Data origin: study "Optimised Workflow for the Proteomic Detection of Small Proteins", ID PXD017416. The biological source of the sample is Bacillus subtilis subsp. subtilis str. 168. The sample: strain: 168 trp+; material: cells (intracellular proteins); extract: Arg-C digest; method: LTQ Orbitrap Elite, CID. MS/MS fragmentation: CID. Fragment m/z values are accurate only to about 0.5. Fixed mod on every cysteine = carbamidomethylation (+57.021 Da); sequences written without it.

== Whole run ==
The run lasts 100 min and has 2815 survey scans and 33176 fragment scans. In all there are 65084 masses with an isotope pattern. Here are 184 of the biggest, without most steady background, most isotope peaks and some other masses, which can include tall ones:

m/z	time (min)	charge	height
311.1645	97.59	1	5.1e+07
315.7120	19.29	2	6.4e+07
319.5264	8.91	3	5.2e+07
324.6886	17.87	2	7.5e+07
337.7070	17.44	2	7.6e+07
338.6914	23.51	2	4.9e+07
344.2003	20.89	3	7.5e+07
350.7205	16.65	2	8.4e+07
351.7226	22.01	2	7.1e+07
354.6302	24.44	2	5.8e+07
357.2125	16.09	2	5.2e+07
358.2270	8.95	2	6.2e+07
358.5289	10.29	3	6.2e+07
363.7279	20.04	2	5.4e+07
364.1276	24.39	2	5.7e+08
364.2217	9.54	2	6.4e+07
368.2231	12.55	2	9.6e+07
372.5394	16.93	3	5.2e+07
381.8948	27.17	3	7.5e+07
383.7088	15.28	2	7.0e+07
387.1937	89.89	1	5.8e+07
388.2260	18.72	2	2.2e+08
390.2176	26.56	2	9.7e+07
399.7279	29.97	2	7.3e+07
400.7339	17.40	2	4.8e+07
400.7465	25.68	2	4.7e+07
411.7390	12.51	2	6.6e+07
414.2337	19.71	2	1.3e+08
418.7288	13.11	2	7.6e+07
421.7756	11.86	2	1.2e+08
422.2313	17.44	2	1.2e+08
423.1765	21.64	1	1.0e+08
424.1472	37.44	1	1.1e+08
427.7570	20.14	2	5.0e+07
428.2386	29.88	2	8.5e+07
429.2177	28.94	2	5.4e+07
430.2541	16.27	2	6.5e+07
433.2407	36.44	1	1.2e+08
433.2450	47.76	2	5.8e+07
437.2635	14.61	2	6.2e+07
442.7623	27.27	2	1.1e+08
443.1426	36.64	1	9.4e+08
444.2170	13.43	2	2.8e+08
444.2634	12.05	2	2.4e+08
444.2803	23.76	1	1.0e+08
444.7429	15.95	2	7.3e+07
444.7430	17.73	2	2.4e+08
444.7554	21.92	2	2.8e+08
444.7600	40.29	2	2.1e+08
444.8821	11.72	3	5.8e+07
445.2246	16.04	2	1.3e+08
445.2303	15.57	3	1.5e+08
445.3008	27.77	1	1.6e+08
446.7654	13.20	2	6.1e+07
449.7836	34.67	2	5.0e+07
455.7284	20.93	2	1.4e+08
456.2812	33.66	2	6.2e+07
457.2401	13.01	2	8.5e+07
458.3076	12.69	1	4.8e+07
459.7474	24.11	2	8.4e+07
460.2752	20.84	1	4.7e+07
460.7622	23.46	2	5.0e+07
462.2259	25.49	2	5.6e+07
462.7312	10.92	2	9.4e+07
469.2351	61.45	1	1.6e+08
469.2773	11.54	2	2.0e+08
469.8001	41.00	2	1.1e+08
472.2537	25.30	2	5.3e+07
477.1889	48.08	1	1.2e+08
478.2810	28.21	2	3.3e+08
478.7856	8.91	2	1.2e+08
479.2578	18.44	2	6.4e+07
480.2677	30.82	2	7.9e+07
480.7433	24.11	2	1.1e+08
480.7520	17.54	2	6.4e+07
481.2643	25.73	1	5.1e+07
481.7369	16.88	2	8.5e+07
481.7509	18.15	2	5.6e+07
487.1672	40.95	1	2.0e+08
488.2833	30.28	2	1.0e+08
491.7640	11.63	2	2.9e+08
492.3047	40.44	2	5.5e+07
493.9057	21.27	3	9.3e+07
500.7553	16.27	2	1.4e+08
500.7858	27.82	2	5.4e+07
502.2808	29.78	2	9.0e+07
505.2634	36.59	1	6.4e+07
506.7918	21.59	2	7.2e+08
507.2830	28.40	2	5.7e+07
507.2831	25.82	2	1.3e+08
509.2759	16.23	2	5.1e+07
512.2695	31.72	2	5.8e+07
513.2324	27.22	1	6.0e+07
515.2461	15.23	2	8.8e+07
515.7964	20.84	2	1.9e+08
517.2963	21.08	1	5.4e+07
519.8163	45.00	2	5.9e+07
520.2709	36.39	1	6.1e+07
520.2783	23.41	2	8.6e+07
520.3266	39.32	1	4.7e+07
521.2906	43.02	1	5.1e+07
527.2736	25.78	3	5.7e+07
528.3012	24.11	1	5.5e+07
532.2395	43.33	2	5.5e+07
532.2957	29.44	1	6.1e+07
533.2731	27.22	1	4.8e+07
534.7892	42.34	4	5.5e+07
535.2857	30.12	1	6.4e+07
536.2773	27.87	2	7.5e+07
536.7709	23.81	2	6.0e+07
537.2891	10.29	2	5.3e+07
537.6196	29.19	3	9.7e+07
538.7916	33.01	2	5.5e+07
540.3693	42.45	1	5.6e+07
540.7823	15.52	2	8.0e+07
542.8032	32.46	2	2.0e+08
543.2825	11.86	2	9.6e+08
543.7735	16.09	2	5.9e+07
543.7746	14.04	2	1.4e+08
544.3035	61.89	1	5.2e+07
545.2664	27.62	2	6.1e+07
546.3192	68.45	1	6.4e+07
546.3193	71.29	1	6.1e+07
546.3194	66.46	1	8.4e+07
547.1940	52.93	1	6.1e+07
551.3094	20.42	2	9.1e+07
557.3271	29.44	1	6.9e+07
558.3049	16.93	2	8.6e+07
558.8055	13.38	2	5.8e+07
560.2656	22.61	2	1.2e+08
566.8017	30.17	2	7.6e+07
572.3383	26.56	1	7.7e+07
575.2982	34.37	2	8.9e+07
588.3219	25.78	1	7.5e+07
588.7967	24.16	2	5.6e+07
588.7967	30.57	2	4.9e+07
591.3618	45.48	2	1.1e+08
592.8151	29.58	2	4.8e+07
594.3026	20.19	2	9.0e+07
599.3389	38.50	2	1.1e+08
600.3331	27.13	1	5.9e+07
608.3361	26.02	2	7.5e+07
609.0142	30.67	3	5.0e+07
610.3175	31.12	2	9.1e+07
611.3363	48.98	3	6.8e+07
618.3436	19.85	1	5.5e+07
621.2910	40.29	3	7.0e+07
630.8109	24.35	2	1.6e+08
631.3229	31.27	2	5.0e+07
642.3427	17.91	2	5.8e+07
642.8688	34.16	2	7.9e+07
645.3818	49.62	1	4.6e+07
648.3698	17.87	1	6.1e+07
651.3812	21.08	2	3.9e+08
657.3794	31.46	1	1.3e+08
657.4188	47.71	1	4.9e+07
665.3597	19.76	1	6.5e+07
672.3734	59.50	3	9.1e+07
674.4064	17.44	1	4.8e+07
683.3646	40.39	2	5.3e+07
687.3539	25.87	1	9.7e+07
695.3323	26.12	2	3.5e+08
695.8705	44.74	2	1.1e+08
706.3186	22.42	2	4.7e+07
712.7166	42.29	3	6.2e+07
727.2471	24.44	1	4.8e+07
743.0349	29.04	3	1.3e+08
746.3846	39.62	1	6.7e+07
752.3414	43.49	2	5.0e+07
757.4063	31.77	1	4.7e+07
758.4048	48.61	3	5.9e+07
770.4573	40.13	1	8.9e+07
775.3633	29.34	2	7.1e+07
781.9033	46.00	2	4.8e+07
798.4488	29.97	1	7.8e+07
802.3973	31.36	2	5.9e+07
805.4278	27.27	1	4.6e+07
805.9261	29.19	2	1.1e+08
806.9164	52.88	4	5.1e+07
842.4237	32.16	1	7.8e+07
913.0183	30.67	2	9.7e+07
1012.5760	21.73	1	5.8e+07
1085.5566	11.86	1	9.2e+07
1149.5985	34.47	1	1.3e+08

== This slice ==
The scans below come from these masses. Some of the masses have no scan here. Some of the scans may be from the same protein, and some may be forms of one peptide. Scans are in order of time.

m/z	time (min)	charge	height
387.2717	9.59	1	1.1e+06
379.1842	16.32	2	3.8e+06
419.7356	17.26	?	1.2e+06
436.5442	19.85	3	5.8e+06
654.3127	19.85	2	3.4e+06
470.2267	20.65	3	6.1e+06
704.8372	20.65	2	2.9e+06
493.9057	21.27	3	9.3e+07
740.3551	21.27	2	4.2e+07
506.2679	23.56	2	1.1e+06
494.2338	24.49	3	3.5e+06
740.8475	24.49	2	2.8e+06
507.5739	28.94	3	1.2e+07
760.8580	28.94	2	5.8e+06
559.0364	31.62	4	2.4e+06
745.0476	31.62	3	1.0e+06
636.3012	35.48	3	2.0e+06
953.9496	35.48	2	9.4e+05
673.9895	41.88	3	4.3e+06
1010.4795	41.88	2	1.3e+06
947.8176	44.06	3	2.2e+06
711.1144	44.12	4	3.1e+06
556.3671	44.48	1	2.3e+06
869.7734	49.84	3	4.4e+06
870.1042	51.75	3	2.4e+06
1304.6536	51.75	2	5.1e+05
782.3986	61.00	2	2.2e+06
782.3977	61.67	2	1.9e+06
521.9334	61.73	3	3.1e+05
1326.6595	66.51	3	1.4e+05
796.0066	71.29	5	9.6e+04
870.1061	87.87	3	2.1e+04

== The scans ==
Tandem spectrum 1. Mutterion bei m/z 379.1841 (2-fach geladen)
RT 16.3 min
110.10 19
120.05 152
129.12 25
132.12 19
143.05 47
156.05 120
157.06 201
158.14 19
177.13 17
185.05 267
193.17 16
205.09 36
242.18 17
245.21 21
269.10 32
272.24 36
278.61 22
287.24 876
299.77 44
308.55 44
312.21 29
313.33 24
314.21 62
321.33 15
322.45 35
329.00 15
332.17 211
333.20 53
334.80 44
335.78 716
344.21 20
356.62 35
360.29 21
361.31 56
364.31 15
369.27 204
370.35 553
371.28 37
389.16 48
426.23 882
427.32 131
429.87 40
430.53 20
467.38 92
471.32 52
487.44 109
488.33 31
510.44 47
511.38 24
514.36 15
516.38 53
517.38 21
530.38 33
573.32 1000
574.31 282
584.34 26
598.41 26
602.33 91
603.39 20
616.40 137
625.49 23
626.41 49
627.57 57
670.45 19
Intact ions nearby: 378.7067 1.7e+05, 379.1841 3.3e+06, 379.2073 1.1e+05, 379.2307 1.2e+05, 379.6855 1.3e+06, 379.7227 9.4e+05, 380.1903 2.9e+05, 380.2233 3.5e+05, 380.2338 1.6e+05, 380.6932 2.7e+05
Interpreted peaks:
y1 156.05
y3 312.21
y4 369.27
y5 426.23
y6 573.32
y6^2 287.24
y7^2 335.78
b2 185.05
b3 332.17
b4 389.16
b7 602.33
b3-18 314.21
b7-18 584.34
a2 157.06
p-18^2 370.35
imm H 110.10
imm F 120.05
y5 13C 427.32
y6 13C 574.31
b7 13C 603.39
Suggested sequence: SPFGGGVH
Confidence: firm
Close rivals: none found
From: Pyruvate dehydrogenase E1 component subunit beta (pdhB, P21882)

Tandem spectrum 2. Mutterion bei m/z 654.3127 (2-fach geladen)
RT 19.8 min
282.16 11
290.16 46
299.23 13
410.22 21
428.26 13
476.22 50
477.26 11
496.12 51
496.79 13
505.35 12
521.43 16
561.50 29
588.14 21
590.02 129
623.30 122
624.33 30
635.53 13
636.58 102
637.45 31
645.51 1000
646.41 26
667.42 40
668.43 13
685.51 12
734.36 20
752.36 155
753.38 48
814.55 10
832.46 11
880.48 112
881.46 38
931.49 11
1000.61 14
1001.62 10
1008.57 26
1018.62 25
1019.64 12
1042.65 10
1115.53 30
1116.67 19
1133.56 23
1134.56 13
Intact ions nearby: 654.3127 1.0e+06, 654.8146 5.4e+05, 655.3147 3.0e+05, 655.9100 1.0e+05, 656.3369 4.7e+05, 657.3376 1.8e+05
Interpreted peaks:
y2 290.16
y4 476.22
y5 623.30
y6 752.36
y7 880.48
y8 1008.57
y9^2 561.50
y10^2 590.02
b7 832.46
b9 1018.62
b10 1133.56
b4-18 410.22
b6-18 667.42
b10-18 1115.53
p-18^2 645.51
y4 13C 477.26
y5 13C 624.33
y6 13C 753.38
y7 13C 881.46
b9 13C 1019.64
b10-18 13C 1116.67
b10 13C 1134.56
Suggested sequence: EGLQKEFGEDR
Confidence: firm
Close rivals: none found
From: Pyruvate dehydrogenase E1 component subunit beta (pdhB, P21882)

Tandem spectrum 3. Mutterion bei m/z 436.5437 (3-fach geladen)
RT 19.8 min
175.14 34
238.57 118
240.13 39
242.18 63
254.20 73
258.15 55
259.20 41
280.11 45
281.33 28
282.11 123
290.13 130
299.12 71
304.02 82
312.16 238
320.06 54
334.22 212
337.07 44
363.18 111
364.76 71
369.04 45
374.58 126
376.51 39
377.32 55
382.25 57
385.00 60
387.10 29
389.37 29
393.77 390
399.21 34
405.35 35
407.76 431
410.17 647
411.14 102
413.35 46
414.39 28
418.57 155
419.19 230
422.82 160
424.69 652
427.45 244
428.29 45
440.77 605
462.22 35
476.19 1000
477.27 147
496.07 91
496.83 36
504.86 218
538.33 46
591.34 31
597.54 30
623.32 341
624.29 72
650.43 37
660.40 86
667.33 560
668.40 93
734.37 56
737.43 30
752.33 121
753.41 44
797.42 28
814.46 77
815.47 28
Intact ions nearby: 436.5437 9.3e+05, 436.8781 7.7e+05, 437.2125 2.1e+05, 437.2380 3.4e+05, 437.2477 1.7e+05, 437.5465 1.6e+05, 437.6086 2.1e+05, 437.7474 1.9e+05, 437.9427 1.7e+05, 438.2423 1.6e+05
The same neutral mass as scan 2, in a different charge state and at about the same time. Recurring here: scan 2's y2, y4, y5 and y6.
Interpreted peaks:
y1 175.14
y2 290.13
y3 419.19
y4 476.19
y4^2 238.57
y5 623.32
y5^2 312.16
y6 752.33
y7^2 440.77
y8^2 504.86
y9^3 374.58
y10^3 393.77
b3-18 282.11
b4-18 410.17
b5-18 538.33
b6-18 667.33
b6-18^2 334.22
b7-18 814.46
b7-18^2 407.76
b4-18 13C 411.14
y4 13C 477.27
y5 13C 624.29
b6-18 13C 668.40
y6 13C 753.41
b7-18 13C 815.47
Suggested sequence: EGLQKEFGEDR
Confidence: firm
Close rivals: none found
From: Pyruvate dehydrogenase E1 component subunit beta (pdhB, P21882)

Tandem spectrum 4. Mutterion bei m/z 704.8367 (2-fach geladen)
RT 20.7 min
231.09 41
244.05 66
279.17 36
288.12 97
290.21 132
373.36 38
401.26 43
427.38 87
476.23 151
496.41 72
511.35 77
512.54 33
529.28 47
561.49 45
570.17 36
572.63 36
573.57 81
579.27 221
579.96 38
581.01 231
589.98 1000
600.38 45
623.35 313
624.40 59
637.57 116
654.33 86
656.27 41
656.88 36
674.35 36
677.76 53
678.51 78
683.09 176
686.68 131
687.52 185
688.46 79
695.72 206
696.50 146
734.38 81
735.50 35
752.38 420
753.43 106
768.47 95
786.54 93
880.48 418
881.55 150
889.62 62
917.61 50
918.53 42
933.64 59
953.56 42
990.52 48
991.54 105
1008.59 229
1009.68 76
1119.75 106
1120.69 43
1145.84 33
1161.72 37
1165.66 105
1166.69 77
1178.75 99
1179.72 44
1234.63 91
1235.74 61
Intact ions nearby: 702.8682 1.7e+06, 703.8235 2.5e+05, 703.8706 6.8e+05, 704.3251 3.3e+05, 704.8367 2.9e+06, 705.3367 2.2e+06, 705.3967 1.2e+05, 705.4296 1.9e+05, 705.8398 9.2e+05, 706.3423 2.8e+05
Compared with scan 2, the neutral mass is about 101.05 Da heavier. Shared peaks include scan 2's y2, y4, y5, y6, y7, y8, y9^2 and y10^2. Moved by the same mass: scan 2's b7 to 933.64 (b8 here), b10 to 1234.63 (b11 here).
Interpreted peaks:
y2 290.21
y4 476.23
y5 623.35
y6 752.38
y7 880.48
y8 1008.59
y9^2 561.49
y10 1178.75
y10^2 589.98
y11^2 654.33
b2 231.09
b3 288.12
b5 529.28
b7 786.54
b8 933.64
b11 1234.63
y6-18 734.38
y8-17 991.54
y10-18^2 581.01
b5-18 511.35
b7-18 768.47
a4 373.36
p-18^2 695.72
b5-18 13C 512.54
y5 13C 624.40
y6-18 13C 735.50
y6 13C 753.43
y7 13C 881.55
y8 13C 1009.68
y10 13C 1179.72
b11 13C 1235.74
Suggested sequence: TEGLQKEFGEDR
Confidence: firm
Close rivals: none found
From: Pyruvate dehydrogenase E1 component subunit beta (pdhB, P21882)

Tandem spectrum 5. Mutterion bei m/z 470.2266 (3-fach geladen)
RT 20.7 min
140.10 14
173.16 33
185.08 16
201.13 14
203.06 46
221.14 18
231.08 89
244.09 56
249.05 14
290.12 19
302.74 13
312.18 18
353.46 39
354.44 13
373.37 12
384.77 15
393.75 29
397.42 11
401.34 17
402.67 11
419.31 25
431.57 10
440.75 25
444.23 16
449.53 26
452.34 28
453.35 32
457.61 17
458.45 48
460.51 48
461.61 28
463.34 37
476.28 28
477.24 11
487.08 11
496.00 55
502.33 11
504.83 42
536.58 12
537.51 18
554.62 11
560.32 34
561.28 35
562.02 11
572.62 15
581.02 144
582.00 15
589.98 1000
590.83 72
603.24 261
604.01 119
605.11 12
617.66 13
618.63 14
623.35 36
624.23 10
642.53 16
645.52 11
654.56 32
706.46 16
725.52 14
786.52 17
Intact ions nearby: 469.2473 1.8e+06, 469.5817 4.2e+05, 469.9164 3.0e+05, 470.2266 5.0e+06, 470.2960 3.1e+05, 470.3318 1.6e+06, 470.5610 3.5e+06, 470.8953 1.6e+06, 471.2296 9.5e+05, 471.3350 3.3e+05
Same neutral mass as scan 4, in a different charge state and at about the same time. Recurring here: that scan's b2, y4, y5, y9^2, y10^2 and y11^2.
Interpreted peaks:
y3 419.31
y4 476.28
y5 623.35
y7^2 440.75
y8^2 504.83
y9^2 561.28
y10^2 589.98
y11^2 654.56
b2 231.08
b10^2 560.32
y10-18^2 581.02
a2 203.06
y4 13C 477.24
y5 13C 624.23
Suggested sequence: TEGLQKEFGEDR
Confidence: firm
Close rivals: none found
From: Pyruvate dehydrogenase E1 component subunit beta (pdhB, P21882)

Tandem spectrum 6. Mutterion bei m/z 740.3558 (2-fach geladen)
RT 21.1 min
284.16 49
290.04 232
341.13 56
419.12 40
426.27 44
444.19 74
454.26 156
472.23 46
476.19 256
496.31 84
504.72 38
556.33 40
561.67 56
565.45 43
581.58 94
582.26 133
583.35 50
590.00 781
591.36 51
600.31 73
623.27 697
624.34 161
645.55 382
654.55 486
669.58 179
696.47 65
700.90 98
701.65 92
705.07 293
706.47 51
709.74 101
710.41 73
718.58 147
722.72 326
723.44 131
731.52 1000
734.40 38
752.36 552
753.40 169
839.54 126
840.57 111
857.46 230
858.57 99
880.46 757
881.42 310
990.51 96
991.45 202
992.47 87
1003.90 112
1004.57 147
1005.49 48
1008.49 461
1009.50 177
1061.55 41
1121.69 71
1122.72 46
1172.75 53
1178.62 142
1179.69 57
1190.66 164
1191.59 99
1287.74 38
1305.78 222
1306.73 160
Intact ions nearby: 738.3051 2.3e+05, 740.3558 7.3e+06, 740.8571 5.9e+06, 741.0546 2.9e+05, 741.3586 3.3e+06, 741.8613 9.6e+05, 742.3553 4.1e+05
Compared with scan 4, this peptide measures about 71.04 Da heavier. Recurring here: that scan's y4, y5, y6, y7, y8, y10, y10^2 and y11^2. Shifted by that mass: scan 4's b5 to 600.31 (b6 here), b7 to 857.46 (b8 here), b8 to 1004.57 (b9 here).
Interpreted peaks:
y2 290.04
y3 419.12
y4 476.19
y5 623.27
y6 752.36
y7 880.46
y8 1008.49
y8^2 504.72
y9 1121.69
y10 1178.62
y10^2 590.00
y11^2 654.55
y12^2 705.07
b5 472.23
b6 600.31
b8 857.46
b9 1004.57
b10 1061.55
b11 1190.66
y6-18 734.40
y8-18 990.51
y8-17 991.45
y11-18^2 645.55
b3-18 284.16
b4-18 341.13
b5-18 454.26
b6-18 582.26
b7-18 710.41
b8-18 839.54
b12-18 1287.74
a5 444.19
p-18^2 731.52
y5 13C 624.34
y6 13C 753.40
b8 13C 858.57
y7 13C 881.42
y8-17 13C 992.47
b9 13C 1005.49
y8 13C 1009.50
y9 13C 1122.72
y10 13C 1179.69
b11 13C 1191.59
Suggested sequence: ATEGLQKEFGEDR
Confidence: firm
Close rivals: none found
From: Pyruvate dehydrogenase E1 component subunit beta (pdhB, P21882)

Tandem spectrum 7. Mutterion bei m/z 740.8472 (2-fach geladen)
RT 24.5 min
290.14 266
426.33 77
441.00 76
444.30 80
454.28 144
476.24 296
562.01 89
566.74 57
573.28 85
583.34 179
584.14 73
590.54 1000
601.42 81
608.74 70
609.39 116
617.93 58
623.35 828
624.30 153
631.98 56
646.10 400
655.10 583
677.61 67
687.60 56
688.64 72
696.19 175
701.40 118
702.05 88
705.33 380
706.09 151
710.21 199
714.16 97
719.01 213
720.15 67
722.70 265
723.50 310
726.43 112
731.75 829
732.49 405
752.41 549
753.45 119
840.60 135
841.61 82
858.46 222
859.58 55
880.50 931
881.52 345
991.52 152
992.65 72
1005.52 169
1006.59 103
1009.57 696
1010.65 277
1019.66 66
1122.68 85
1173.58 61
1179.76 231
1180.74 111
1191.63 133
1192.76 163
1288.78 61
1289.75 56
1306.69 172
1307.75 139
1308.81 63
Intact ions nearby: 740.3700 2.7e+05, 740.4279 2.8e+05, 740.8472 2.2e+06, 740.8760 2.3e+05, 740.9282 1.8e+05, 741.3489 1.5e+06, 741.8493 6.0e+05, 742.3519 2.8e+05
Compared with scan 6, this peptide measures about 0.98 Da heavier. Recurring here: that scan's y2, y4, y5, y6, y7 and y12^2.
Interpreted peaks:
y2 290.14
y4 476.24
y5 623.35
y6 752.41
y7 880.50
y7^2 441.00
y8 1009.57
y9 1122.68
y9^2 562.01
y10 1179.76
y10^2 590.54
y11^2 655.10
y12^2 705.33
b6 601.42
b8 858.46
b9 1005.52
b11 1191.63
b12 1306.69
y8-18 991.52
b5-18 454.28
b6-18 583.34
b11-18 1173.58
b12-18 1288.78
a5 444.30
p-18^2 731.75
y5 13C 624.30
y6 13C 753.45
b8 13C 859.58
y7 13C 881.52
y8-18 13C 992.65
b9 13C 1006.59
y8 13C 1010.65
y10 13C 1180.74
b12 13C 1307.75
Suggested sequence: ATEGLQ(deam)KEFGEDR
Confidence: firm
Close rivals: none found
From: Pyruvate dehydrogenase E1 component subunit beta (pdhB, P21882)

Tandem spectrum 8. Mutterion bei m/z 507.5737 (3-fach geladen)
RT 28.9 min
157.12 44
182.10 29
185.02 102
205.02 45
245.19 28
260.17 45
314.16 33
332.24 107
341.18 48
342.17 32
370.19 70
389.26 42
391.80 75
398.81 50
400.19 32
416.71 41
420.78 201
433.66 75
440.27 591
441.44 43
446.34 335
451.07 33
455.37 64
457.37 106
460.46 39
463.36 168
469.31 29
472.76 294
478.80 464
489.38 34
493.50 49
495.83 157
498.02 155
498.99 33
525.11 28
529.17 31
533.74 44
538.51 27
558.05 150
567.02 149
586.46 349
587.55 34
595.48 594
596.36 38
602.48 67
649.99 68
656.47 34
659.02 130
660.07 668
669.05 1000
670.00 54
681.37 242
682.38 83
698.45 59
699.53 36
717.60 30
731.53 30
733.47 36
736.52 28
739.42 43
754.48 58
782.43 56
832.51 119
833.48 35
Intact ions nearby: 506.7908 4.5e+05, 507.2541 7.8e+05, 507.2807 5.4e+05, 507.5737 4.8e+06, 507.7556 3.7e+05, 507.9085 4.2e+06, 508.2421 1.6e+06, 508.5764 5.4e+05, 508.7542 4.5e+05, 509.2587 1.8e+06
Compared with scan 1, the neutral mass is about 763.35 Da heavier. Recurring here: that scan's b2, b3, b4 and b7. Moved by the same mass, divided by the ion's charge: that scan's y6^2 to 669.05 (y13^2 here), y7^2 to 717.60 (y14^2 here).
Interpreted peaks:
y2 205.02
y4 455.37
y6 681.37
y7 782.43
y7^2 391.80
y10^2 538.51
y11^2 567.02
y12^2 595.48
y13^2 669.05
y14^2 717.60
y14^3 478.80
b2 185.02
b3 332.24
b4 389.26
b5 446.34
b7 602.48
b8 739.42
b9^2 420.78
b10^2 469.31
b13^2 659.02
b14^3 463.36
y11-18^2 558.05
y12-18^2 586.46
y13-18^2 660.07
b3-18 314.16
a2 157.12
y6 13C 682.38
Suggested sequence: SPFGGGVHTPELHAD
Confidence: firm
Close rivals: none found
From: Pyruvate dehydrogenase E1 component subunit beta (pdhB, P21882)

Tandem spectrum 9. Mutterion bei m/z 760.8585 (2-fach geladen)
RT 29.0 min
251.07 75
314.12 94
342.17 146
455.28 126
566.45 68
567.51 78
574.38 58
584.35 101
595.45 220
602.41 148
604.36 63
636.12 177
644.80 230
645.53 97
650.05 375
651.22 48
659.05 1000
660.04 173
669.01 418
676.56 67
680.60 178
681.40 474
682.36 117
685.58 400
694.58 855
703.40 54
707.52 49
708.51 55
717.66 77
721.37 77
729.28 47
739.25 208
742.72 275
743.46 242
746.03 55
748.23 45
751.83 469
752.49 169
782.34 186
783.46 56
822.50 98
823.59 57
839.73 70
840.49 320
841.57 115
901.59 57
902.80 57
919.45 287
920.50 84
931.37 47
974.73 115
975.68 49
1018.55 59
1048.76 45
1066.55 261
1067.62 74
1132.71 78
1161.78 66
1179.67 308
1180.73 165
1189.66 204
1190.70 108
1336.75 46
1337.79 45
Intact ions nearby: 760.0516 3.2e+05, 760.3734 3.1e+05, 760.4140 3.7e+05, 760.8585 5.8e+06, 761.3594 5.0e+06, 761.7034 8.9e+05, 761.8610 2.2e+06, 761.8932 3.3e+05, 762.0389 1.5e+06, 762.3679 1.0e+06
Same neutral mass as scan 8, in a different charge state and at about the same time. The peaks in common include that scan's b7, b13^2, y4, y6, y7, y12^2 and y13^2.
Interpreted peaks:
y3 342.17
y4 455.28
y5 584.35
y6 681.40
y7 782.34
y8 919.45
y9 1018.55
y11 1132.71
y12 1189.66
y12^2 595.45
y13 1336.75
y13^2 669.01
b7 602.41
b9 840.49
b11 1066.55
b12 1179.67
b13^2 659.05
b14^2 694.58
y5-18 566.45
y8-18 901.59
y14-18^2 708.51
b3-18 314.12
b8-18 721.37
b9-18 822.50
b13-18^2 650.05
b14-18^2 685.58
a7 574.38
p-18^2 751.83
y6 13C 682.36
y7 13C 783.46
b9-18 13C 823.59
b9 13C 841.57
y8 13C 920.50
b11 13C 1067.62
b12 13C 1180.73
y12 13C 1190.70
y13 13C 1337.79
Suggested sequence: SPFGGGVHTPELHAD
Confidence: firm
Close rivals: none found
From: Pyruvate dehydrogenase E1 component subunit beta (pdhB, P21882)

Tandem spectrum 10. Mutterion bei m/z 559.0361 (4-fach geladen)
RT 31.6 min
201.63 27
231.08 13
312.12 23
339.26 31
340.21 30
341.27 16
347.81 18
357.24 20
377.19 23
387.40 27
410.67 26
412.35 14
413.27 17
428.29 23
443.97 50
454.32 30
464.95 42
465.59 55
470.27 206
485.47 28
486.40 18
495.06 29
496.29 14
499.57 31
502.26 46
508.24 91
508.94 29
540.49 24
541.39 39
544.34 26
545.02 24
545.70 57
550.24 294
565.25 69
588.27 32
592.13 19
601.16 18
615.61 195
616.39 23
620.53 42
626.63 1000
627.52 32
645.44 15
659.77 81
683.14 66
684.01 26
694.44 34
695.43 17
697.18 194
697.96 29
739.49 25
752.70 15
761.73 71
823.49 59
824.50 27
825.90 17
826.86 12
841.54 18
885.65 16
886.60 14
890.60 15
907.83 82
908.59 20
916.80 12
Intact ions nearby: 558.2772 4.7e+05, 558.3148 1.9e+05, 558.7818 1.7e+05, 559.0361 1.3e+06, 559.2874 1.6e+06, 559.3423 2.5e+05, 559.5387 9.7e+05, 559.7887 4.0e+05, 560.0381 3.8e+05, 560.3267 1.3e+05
Interpreted peaks:
y5 588.27
y11^2 615.61
y12^2 697.18
y16^3 626.63
y17^3 659.77
b3 357.24
b4 454.32
y9^2 or y13^3 508.24
b16-18^2 or b16-17^2 907.83
Suggested sequence: QEVPEEEYTIELGKADVKR
Confidence: firm
Close rivals: none found
From: Pyruvate dehydrogenase E1 component subunit beta (pdhB, P21882)

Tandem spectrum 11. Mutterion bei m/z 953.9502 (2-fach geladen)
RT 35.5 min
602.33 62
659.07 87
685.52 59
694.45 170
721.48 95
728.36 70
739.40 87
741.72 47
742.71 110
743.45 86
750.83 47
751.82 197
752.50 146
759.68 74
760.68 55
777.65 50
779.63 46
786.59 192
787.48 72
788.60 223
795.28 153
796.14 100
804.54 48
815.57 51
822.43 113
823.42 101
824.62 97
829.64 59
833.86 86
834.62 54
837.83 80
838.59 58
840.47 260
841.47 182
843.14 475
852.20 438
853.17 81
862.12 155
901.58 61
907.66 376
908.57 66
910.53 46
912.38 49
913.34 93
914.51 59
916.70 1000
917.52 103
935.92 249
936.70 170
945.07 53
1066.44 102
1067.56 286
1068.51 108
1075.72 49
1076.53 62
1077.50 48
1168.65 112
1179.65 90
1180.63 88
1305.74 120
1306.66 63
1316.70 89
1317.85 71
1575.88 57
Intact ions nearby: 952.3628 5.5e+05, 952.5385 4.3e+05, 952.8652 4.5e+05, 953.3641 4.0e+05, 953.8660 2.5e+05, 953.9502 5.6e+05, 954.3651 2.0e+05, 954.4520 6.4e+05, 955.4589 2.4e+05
Compared with scan 9, the neutral mass is about 386.18 Da heavier. The peaks in common include that scan's b7, b9, b11, b12 and b13^2. Shifted by that mass: that scan's y3 to 728.36 (y7 here), y4 to 841.47 (y8 here), y6 to 1067.56 (y10 here), y7 to 1168.65 (y11 here), y8 to 1305.74 (y12 here).
Interpreted peaks:
y7 728.36
y8 841.47
y10 1067.56
y11 1168.65
y12 1305.74
y16 1575.88
y16^2 788.60
y17^2 862.12
y18^2 910.53
b7 602.33
b8 739.40
b9 840.47
b11 1066.44
b12 1179.65
b13 1316.70
b13^2 659.07
b17^2 852.20
b18^2 916.70
y18-18^2 901.58
b8-18 721.48
b9-18 822.43
b17-18^2 843.14
b18-18^2 907.66
p-18^2 945.07
y10 13C 1068.51
y12 13C 1306.66
b13 13C 1317.85
Suggested sequence: SPFGGGVHTPELHADSLEG
Confidence: firm
Close rivals: none found
From: Pyruvate dehydrogenase E1 component subunit beta (pdhB, P21882)

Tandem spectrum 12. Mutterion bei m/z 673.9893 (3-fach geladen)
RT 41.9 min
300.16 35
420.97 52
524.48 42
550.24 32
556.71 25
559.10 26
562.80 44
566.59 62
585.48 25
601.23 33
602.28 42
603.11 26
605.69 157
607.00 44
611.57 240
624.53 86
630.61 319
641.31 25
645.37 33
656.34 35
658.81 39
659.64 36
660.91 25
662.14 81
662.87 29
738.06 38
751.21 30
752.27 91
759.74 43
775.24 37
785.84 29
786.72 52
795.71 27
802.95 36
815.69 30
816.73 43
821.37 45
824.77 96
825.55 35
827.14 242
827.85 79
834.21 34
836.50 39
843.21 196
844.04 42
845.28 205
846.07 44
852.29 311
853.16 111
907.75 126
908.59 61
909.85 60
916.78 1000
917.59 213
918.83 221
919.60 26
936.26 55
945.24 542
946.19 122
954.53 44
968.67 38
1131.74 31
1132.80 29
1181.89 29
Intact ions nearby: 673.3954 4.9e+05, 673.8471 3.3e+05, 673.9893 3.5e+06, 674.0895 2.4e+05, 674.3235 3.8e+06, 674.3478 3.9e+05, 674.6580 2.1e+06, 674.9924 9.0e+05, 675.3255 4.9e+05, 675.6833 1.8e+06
Compared with scan 11, the neutral mass is about 113.06 Da heavier. Recurring here: that scan's b7, b13^2, b17^2 and b18^2. Moved by the same mass, divided by the ion's charge: scan 11's y8 to 954.53 (y9 here), y16^2 to 845.28 (y17^2 here), y17^2 to 918.83 (y18^2 here).
Interpreted peaks:
y9 954.53
y12^2 641.31
y17^2 845.28
y18^2 918.83
b7 602.28
b13^2 658.81
b15^2 752.27
b17^2 852.29
b18^2 916.78
b18^3 611.57
b19^2 945.24
b19^3 630.61
y3-18 300.16
b17-18^2 843.21
b18-18^2 907.75
b19-18^3 624.53
Suggested sequence: SPFGGGVHTPELHADSLEGL
Confidence: good
Close rivals: none found
From: Pyruvate dehydrogenase E1 component subunit beta (pdhB, P21882)

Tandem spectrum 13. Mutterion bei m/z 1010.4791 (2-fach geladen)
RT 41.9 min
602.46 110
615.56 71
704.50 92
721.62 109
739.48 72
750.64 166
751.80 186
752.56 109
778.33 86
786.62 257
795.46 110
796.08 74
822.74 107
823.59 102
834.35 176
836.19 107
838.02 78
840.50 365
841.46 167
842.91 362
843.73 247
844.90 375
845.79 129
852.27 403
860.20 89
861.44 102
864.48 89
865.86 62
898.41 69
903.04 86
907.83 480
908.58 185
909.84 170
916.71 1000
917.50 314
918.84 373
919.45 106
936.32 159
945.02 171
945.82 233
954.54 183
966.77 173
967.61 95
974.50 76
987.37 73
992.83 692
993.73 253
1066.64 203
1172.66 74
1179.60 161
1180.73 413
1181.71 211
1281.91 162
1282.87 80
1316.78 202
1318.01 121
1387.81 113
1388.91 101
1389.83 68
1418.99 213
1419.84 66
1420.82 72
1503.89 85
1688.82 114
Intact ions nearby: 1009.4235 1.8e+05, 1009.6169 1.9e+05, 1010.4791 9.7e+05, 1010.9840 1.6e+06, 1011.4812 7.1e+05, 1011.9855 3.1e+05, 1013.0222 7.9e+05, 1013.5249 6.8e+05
The same neutral mass as scan 12, at another charge and at about the same time. Recurring here: that scan's b7, b17^2, b18^2, b19^2, y9, y17^2 and y18^2.
Interpreted peaks:
y7 704.50
y9 954.54
y11 1180.73
y17 1688.82
y17^2 844.90
y18^2 918.84
b7 602.46
b8 739.48
b9 840.50
b11 1066.64
b12 1179.60
b13 1316.78
b14 1387.81
b16^2 795.46
b17^2 852.27
b18^2 916.71
b19^2 945.02
y6-18 615.56
y14-18^2 750.64
y17-18^2 836.19
y11 13C 1181.71
b14 13C 1388.91
Suggested sequence: SPFGGGVHTPELHADSLEGL
Confidence: good
Close rivals: none found
From: Pyruvate dehydrogenase E1 component subunit beta (pdhB, P21882)

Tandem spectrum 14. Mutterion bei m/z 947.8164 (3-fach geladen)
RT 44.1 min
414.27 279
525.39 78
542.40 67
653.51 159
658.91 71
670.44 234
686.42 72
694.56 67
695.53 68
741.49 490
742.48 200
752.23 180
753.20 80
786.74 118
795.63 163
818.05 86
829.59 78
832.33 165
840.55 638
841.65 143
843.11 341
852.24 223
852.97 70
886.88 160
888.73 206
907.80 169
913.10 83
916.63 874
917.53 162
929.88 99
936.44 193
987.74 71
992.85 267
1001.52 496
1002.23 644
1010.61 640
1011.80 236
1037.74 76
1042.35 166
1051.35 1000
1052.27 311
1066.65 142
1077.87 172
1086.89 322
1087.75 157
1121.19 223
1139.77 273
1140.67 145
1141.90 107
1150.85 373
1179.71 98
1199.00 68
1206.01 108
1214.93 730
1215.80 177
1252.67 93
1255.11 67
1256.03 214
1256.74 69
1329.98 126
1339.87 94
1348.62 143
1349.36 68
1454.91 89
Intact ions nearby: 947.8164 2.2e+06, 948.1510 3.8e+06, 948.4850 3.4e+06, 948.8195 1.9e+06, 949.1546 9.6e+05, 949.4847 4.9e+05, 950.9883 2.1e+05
Relative to scan 12, this peptide measures about 821.48 Da heavier. The peaks in common include scan 12's b13^2, b15^2, b17^2 and b18^2. Moved by the same mass, divided by the ion's charge: that scan's y17^2 to 1256.03 (y25^2 here).
Interpreted peaks:
y4 414.27
y5 542.40
y6 670.44
y7 741.49
y8 840.55
y10 1010.61
y11 1139.77
y12 1252.67
y13 1339.87
y14 1454.91
y16^2 832.33
y17^2 888.73
y23^2 1199.00
y25^2 1256.03
y26^3 886.88
b11 1066.65
b12 1179.71
b13^2 658.91
b14^2 694.56
b15^2 752.23
b16^2 795.63
b17^2 852.24
b18^2 916.63
b21^2 1051.35
b22^2 1086.89
b23^2 1150.85
b24^2 1214.93
b27^2 1348.62
y5-17 525.39
y6-17 653.51
b20^2 or y19^2 1001.52
y7 13C 742.48
y8 13C 841.65
y10 13C 1011.80
y11 13C 1140.67
Suggested sequence: SPFGGGVHTPELHADSLEGLVAQQPGIK
Confidence: firm
Close rivals: none found
From: Pyruvate dehydrogenase E1 component subunit beta (pdhB, P21882)

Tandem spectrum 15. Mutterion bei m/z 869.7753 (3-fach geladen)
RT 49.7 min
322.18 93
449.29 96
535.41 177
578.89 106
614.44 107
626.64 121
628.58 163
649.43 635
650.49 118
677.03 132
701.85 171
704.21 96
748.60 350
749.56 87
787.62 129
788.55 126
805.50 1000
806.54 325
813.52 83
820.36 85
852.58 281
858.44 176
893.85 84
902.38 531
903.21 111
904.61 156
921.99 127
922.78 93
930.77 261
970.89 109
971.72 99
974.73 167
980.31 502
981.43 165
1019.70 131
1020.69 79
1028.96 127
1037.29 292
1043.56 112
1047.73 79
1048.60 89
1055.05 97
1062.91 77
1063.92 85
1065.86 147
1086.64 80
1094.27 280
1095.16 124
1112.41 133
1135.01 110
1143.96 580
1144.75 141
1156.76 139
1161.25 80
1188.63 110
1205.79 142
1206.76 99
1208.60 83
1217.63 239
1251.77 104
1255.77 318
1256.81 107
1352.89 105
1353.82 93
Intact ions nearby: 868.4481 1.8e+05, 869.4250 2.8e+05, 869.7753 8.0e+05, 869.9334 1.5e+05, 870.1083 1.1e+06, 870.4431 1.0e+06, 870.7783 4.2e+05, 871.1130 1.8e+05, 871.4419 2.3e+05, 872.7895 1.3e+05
Interpreted peaks:
y2 322.18
y5 535.41
y6 649.43
y7 748.60
y8 805.50
y9 904.61
y10 1019.70
y12 1205.79
y13 1352.89
y13^2 677.03
b9 1043.56
b10 1156.76
b10^2 578.89
b11 1255.77
b11^2 628.58
b12^2 701.85
b15^2 852.58
b16^2 902.38
b17^2 930.77
b18^2 980.31
b19^2 1037.29
b20^2 1065.86
b21^2 1094.27
b22^2 1143.96
y6 13C 650.49
y7 13C 749.56
y8 13C 806.54
y10 13C 1020.69
y12 13C 1206.76
b11 13C 1256.81
y13 13C 1353.82
Suggested sequence: TELKNDENVLVFGEDVGVNGGVFR
Confidence: firm
Close rivals: none found
From: Pyruvate dehydrogenase E1 component subunit beta (pdhB, P21882)

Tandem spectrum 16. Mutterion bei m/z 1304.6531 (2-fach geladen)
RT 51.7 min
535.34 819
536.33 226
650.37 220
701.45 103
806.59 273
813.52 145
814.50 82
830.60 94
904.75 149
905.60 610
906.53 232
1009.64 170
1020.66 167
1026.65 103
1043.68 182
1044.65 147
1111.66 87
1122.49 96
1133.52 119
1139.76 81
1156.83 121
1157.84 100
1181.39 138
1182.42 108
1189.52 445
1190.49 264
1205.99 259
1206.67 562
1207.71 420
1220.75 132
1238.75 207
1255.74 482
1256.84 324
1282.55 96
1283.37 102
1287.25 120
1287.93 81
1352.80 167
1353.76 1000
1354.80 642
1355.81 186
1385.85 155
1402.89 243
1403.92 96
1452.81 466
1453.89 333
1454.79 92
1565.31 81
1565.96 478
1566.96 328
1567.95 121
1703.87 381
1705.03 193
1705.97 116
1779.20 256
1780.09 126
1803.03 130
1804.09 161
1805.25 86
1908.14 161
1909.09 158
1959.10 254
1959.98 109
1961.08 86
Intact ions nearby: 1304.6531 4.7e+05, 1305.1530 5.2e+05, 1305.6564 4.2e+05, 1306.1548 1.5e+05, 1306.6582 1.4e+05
Compared with scan 15, this peptide measures about 0.99 Da heavier. Recurring here: scan 15's b9, b10, b11 and y5.
Interpreted peaks:
y5 535.34
y6 650.37
y8 806.59
y9 905.60
y10 1020.66
y12 1206.67
y13 1353.76
y14 1452.81
y15 1565.96
y17 1779.20
y18 1908.14
b6 701.45
b7 830.60
b9 1043.68
b10 1156.83
b11 1255.74
b12 1402.89
b15 1703.87
b16 1803.03
b18 1959.10
b7-17 813.52
b9-17 1026.65
b10-17 1139.76
b11-17 1238.75
b12-17 1385.85
y5 13C 536.33
b7-17 13C 814.50
y9 13C 906.53
b9 13C 1044.65
b10 13C 1157.84
y12 13C 1207.71
b11 13C 1256.84
y13 13C 1354.80
b12 13C 1403.92
y14 13C 1453.89
y15 13C 1566.96
b15 13C 1705.03
y17 13C 1780.09
b16 13C 1804.09
y18 13C 1909.09
b18 13C 1959.98
Suggested sequence: TELKNDENVLVFGEDVGVN(deam)GGVFR
Confidence: good
Close rivals: none found
From: Pyruvate dehydrogenase E1 component subunit beta (pdhB, P21882)

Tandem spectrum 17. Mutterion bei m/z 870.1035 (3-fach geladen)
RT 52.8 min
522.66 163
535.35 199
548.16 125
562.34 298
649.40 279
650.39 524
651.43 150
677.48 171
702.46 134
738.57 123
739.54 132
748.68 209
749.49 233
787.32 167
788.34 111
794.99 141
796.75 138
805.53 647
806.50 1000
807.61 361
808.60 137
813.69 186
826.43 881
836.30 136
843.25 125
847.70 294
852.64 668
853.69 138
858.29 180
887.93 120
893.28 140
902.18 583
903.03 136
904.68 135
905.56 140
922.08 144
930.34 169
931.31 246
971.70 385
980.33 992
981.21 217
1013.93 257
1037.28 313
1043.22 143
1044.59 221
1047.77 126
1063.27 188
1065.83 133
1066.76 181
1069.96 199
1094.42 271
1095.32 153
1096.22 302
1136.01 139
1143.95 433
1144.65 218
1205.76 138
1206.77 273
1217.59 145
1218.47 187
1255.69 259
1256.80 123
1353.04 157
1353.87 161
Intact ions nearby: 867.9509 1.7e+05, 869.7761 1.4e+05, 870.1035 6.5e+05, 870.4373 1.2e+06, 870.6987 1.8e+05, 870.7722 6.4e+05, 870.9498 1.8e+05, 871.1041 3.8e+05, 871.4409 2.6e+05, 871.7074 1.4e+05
The same neutral mass as scan 16, at another charge. Shared peaks include that scan's b11, y5, y6, y8, y9 and y12.
Interpreted peaks:
y5 535.35
y6 650.39
y7 749.49
y8 806.50
y9 905.56
y12 1206.77
y13^2 677.48
b11 1255.69
b14^2 794.99
b15^2 852.64
b16^2 902.18
b18^2 980.33
b19^2 1037.28
b22^2 1143.95
b23^2 1217.59
y6 13C 651.43
y8 13C 807.61
b11 13C 1256.80
Suggested sequence: TELKNDENVLVFGEDVGVN(deam)GGVFR
Confidence: good
Close rivals: none found
From: Pyruvate dehydrogenase E1 component subunit beta (pdhB, P21882)

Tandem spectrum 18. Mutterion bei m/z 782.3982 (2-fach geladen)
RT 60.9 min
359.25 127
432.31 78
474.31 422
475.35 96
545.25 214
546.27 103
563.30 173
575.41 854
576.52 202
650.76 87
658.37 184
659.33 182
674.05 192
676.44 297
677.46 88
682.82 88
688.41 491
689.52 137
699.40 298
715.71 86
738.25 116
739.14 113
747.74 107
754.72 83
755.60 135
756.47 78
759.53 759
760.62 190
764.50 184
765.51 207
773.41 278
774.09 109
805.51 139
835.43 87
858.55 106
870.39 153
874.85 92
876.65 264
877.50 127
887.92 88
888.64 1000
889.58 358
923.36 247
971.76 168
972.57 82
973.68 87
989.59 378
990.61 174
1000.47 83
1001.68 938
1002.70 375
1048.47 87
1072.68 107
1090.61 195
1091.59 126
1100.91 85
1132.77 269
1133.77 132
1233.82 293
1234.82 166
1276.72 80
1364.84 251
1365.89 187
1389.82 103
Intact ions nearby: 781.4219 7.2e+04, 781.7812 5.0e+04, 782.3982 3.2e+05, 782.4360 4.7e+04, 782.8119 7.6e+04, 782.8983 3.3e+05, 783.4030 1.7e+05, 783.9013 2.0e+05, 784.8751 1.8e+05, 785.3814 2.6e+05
Interpreted peaks:
y3 359.25
y4 474.31
y5 575.41
y6 688.41
y7 759.53
y8 888.64
y9 1001.68
y10 1132.77
y11 1233.82
y12 1364.84
b4 432.31
b5 563.30
b6 676.44
b7 805.51
b8 876.65
b9 989.59
b10 1090.61
b12 1276.72
b13 1389.82
b5-18 545.25
b6-18 658.37
b8-18 858.55
b10-18 1072.68
p-18^2 773.41
y4 13C 475.35
y5 13C 576.52
b6 13C 677.46
y6 13C 689.52
y7 13C 760.62
b8 13C 877.50
y8 13C 889.58
b9 13C 990.61
y9 13C 1002.70
b10 13C 1091.59
y10 13C 1133.77
y11 13C 1234.82
y12 13C 1365.89
Suggested sequence: AQMTMIQ(deam)AITDALR
Confidence: firm
Close rivals: none found
From: Pyruvate dehydrogenase E1 component subunit beta (pdhB, P21882)

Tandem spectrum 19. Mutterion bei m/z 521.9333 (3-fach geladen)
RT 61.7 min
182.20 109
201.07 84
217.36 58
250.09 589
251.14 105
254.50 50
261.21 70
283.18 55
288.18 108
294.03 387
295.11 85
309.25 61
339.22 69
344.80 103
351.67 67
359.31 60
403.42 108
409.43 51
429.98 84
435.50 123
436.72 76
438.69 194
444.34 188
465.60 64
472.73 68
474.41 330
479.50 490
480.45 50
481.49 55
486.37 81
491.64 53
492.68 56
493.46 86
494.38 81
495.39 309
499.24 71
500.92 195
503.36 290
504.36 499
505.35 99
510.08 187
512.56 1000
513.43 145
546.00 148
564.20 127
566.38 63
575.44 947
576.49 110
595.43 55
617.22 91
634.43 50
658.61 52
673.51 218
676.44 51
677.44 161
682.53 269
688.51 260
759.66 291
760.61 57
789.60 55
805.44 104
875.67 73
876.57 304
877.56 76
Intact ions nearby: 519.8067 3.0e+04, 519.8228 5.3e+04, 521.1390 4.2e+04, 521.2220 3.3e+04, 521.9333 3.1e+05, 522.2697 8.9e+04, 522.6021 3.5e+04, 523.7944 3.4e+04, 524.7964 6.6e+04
Same neutral mass as scan 18, in a different charge state. A modification may sit on another residue here, which would move the fragments between the two sites. Recurring here: scan 18's b7, b8, y3, y4, y5, y6 and y7.
Interpreted peaks:
y3 359.31
y4 474.41
y5 575.44
y6 688.51
y6^2 344.80
y7 759.66
y8^2 444.34
y9^2 500.92
y10^2 566.38
y11^2 617.22
y12^2 682.53
b2 201.07
b5 564.20
b6 677.44
b7 805.44
b7^2 403.42
b8 876.57
b8^2 438.69
b9^2 495.39
b10^2 546.00
y8-18^2 435.50
y12-18^2 673.51
b8-18^2 429.98
b9-18^2 486.37
y2 or y5^2 288.18
y5 13C 576.49
y7 13C 760.61
b8 13C 877.56
Suggested sequence: AQ(deam)MTMIQAITDALR
Confidence: good
Close rivals: none found
From: Pyruvate dehydrogenase E1 component subunit beta (pdhB, P21882)

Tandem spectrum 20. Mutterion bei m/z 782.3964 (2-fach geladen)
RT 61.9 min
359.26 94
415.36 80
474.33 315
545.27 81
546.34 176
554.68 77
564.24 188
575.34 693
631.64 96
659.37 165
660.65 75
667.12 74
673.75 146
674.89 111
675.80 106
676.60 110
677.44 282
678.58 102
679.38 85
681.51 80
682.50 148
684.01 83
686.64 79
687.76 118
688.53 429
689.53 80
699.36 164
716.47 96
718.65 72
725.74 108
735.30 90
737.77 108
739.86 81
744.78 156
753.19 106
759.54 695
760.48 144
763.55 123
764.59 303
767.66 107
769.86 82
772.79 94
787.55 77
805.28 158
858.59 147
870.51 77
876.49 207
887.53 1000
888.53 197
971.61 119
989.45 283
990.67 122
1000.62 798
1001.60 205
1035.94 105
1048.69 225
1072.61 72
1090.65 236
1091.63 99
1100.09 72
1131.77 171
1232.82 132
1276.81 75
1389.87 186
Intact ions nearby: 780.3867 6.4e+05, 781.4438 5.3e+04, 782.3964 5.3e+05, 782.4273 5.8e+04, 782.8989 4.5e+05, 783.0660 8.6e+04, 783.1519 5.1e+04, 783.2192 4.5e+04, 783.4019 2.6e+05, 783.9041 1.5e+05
The same neutral mass as scan 19, in a different charge state and at about the same time. The peaks in common include scan 19's b6, b8, y3, y4, y5, y6, y7 and y12^2.
Interpreted peaks:
y3 359.26
y4 474.33
y5 575.34
y6 688.53
y7 759.54
y8 887.53
y9 1000.62
y10 1131.77
y11 1232.82
y12^2 682.50
b5 564.24
b6 677.44
b8 876.49
b9 989.45
b10 1090.65
b12 1276.81
b13 1389.87
y8-17 870.51
b5-18 546.34
b6-18 659.37
b7-18 787.55
b9-18 971.61
b10-18 1072.61
b6 13C 678.58
y6 13C 689.53
y7 13C 760.48
y8 13C 888.53
y9 13C 1001.60
b10 13C 1091.63
Suggested sequence: AQ(deam)MTMIQAITDALR
Confidence: good
Close rivals: none found
From: Pyruvate dehydrogenase E1 component subunit beta (pdhB, P21882)

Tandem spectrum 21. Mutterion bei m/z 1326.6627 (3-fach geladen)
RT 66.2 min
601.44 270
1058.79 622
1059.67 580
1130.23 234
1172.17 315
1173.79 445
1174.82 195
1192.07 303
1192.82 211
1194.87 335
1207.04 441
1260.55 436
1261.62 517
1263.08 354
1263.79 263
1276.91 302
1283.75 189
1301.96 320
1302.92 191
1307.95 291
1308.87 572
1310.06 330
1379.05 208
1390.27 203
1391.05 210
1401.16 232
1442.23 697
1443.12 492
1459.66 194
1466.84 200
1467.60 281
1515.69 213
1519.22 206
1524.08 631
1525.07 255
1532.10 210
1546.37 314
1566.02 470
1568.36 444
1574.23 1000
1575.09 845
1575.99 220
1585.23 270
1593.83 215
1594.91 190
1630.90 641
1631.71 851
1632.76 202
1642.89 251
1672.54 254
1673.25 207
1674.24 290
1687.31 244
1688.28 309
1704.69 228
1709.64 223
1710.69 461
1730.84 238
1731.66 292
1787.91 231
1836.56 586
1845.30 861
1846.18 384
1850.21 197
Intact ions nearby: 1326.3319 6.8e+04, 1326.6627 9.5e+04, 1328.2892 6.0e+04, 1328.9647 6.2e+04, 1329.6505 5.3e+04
Interpreted peaks:
y5 601.44
y10 1058.79
y11 1173.79
y12 1301.96
y15 1673.25
y16 1787.91
y23^2 1263.08
y27^2 1442.23
y29^2 1574.23
y31^2 1687.31
y32^2 1730.84
b27^2 1459.66
b32^2 1688.28
y12-18 1283.75
y33^3 or b34^3 1192.07
y11 13C 1174.82
y12 13C 1302.92
Suggested sequence: EGTDLSIITYGAMVHESLKAADELEKDGISAEVVDLR with an M+3 precursor
Confidence: fair
Close rivals: none found
From: Pyruvate dehydrogenase E1 component subunit beta (pdhB, P21882), if the peptide is right

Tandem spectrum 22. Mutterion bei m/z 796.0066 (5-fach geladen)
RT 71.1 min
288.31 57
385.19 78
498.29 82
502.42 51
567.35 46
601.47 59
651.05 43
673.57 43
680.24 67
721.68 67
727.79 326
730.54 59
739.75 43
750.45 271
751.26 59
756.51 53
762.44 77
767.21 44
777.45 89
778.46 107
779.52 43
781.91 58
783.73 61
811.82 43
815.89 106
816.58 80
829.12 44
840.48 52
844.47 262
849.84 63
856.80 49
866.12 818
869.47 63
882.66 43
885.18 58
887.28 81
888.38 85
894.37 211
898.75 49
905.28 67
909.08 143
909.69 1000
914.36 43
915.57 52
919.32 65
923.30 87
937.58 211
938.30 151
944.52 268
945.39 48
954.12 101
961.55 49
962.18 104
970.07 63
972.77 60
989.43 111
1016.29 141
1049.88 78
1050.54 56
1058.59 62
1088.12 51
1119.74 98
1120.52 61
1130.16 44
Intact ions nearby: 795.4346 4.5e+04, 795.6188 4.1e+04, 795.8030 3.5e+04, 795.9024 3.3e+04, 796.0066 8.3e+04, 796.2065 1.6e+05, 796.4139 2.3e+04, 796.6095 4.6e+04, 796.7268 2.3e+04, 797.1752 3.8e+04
Interpreted peaks:
y4 502.42
y5 601.47
y6 730.54
y8 888.38
y10 1058.59
y28^3 1016.29
b5-18 498.29
Suggested sequence: EGTDLSIITYGAMVHESLKAADELEKDGISAEVVDLR with an M+1 precursor
Confidence: good
Close rivals: none found
From: Pyruvate dehydrogenase E1 component subunit beta (pdhB, P21882)

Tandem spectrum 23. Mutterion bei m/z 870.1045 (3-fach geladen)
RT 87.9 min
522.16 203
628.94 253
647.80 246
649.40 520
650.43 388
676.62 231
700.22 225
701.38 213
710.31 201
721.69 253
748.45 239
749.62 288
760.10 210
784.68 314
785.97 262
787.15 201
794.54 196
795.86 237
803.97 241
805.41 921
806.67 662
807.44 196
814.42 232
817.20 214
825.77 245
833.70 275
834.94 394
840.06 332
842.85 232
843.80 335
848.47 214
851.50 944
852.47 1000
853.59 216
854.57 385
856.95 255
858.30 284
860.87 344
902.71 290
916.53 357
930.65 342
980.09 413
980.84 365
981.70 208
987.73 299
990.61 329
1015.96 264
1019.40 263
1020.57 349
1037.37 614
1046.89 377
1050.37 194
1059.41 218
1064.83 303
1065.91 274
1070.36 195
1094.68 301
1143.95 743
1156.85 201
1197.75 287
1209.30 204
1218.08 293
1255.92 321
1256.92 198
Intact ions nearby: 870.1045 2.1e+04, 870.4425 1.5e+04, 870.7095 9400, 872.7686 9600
Interpreted peaks:
y6 649.40
y7 748.45
y8 805.41
y10 1019.40
b15^2 852.47
b17^2 930.65
b18^2 980.09
b19^2 1037.37
b22^2 1143.95
b14-18^2 785.97
Suggested sequence: TELKNDENVLVFGEDVGVNGGVFR with an M+1 precursor
Confidence: tentative
Close rivals: TELKNDENVLVFGEDVGVN(deam)GGVFR (speculative); TELKNDEN(deam)VLVFGEDVGVNGGVFR (speculative)
From: Pyruvate dehydrogenase E1 component subunit beta (pdhB, P21882), if the peptide is right

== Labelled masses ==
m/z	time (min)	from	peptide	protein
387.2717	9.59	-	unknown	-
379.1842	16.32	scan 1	SPFGGGVH	pdhB
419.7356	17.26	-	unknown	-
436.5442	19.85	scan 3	EGLQKEFGEDR	pdhB
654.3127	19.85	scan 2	EGLQKEFGEDR	pdhB
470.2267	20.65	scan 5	TEGLQKEFGEDR	pdhB
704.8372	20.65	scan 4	TEGLQKEFGEDR	pdhB
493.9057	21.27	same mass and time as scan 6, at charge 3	ATEGLQKEFGEDR	pdhB
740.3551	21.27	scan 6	ATEGLQKEFGEDR	pdhB
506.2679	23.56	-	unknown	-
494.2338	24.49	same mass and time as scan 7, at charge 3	ATEGLQ(deam)KEFGEDR	pdhB
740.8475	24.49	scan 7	ATEGLQ(deam)KEFGEDR	pdhB
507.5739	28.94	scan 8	SPFGGGVHTPELHAD	pdhB
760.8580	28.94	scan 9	SPFGGGVHTPELHAD	pdhB
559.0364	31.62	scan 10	QEVPEEEYTIELGKADVKR	pdhB
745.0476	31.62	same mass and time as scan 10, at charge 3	QEVPEEEYTIELGKADVKR	pdhB
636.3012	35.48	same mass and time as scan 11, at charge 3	SPFGGGVHTPELHADSLEG	pdhB
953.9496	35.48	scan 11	SPFGGGVHTPELHADSLEG	pdhB
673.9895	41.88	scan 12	SPFGGGVHTPELHADSLEGL	pdhB
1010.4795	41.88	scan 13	SPFGGGVHTPELHADSLEGL	pdhB
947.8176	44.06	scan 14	SPFGGGVHTPELHADSLEGLVAQQPGIK	pdhB
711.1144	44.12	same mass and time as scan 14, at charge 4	SPFGGGVHTPELHADSLEGLVAQQPGIK	pdhB
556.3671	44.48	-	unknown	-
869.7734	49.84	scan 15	TELKNDENVLVFGEDVGVNGGVFR	pdhB
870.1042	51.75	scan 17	TELKNDENVLVFGEDVGVN(deam)GGVFR	pdhB
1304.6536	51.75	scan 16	TELKNDENVLVFGEDVGVN(deam)GGVFR	pdhB
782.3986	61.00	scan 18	AQMTMIQ(deam)AITDALR	pdhB
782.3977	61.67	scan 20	AQ(deam)MTMIQAITDALR	pdhB
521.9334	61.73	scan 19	AQ(deam)MTMIQAITDALR	pdhB
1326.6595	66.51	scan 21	EGTDLSIITYGAMVHESLKAADELEKDGISAEVVDLR with an M+3 precursor (uncertain)	pdhB, if the peptide is right
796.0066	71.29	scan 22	EGTDLSIITYGAMVHESLKAADELEKDGISAEVVDLR with an M+1 precursor	pdhB
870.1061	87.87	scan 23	TELKNDENVLVFGEDVGVNGGVFR with an M+1 precursor (only a guess)	pdhB, if the peptide is right

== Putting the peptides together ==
- Scans 1, 2, 3, 4, 5, 6, 7, 8, 9, 10, 11, 12, 13, 14, 15, 16, 17, 18, 19, 20 and 22: 12 peptides of Pyruvate dehydrogenase E1 component subunit beta (pdhB, P21882). These scans cover residues 2-52, 117-144 and 182-237 of its 325 residues. Scans 21 and 23 may belong here too.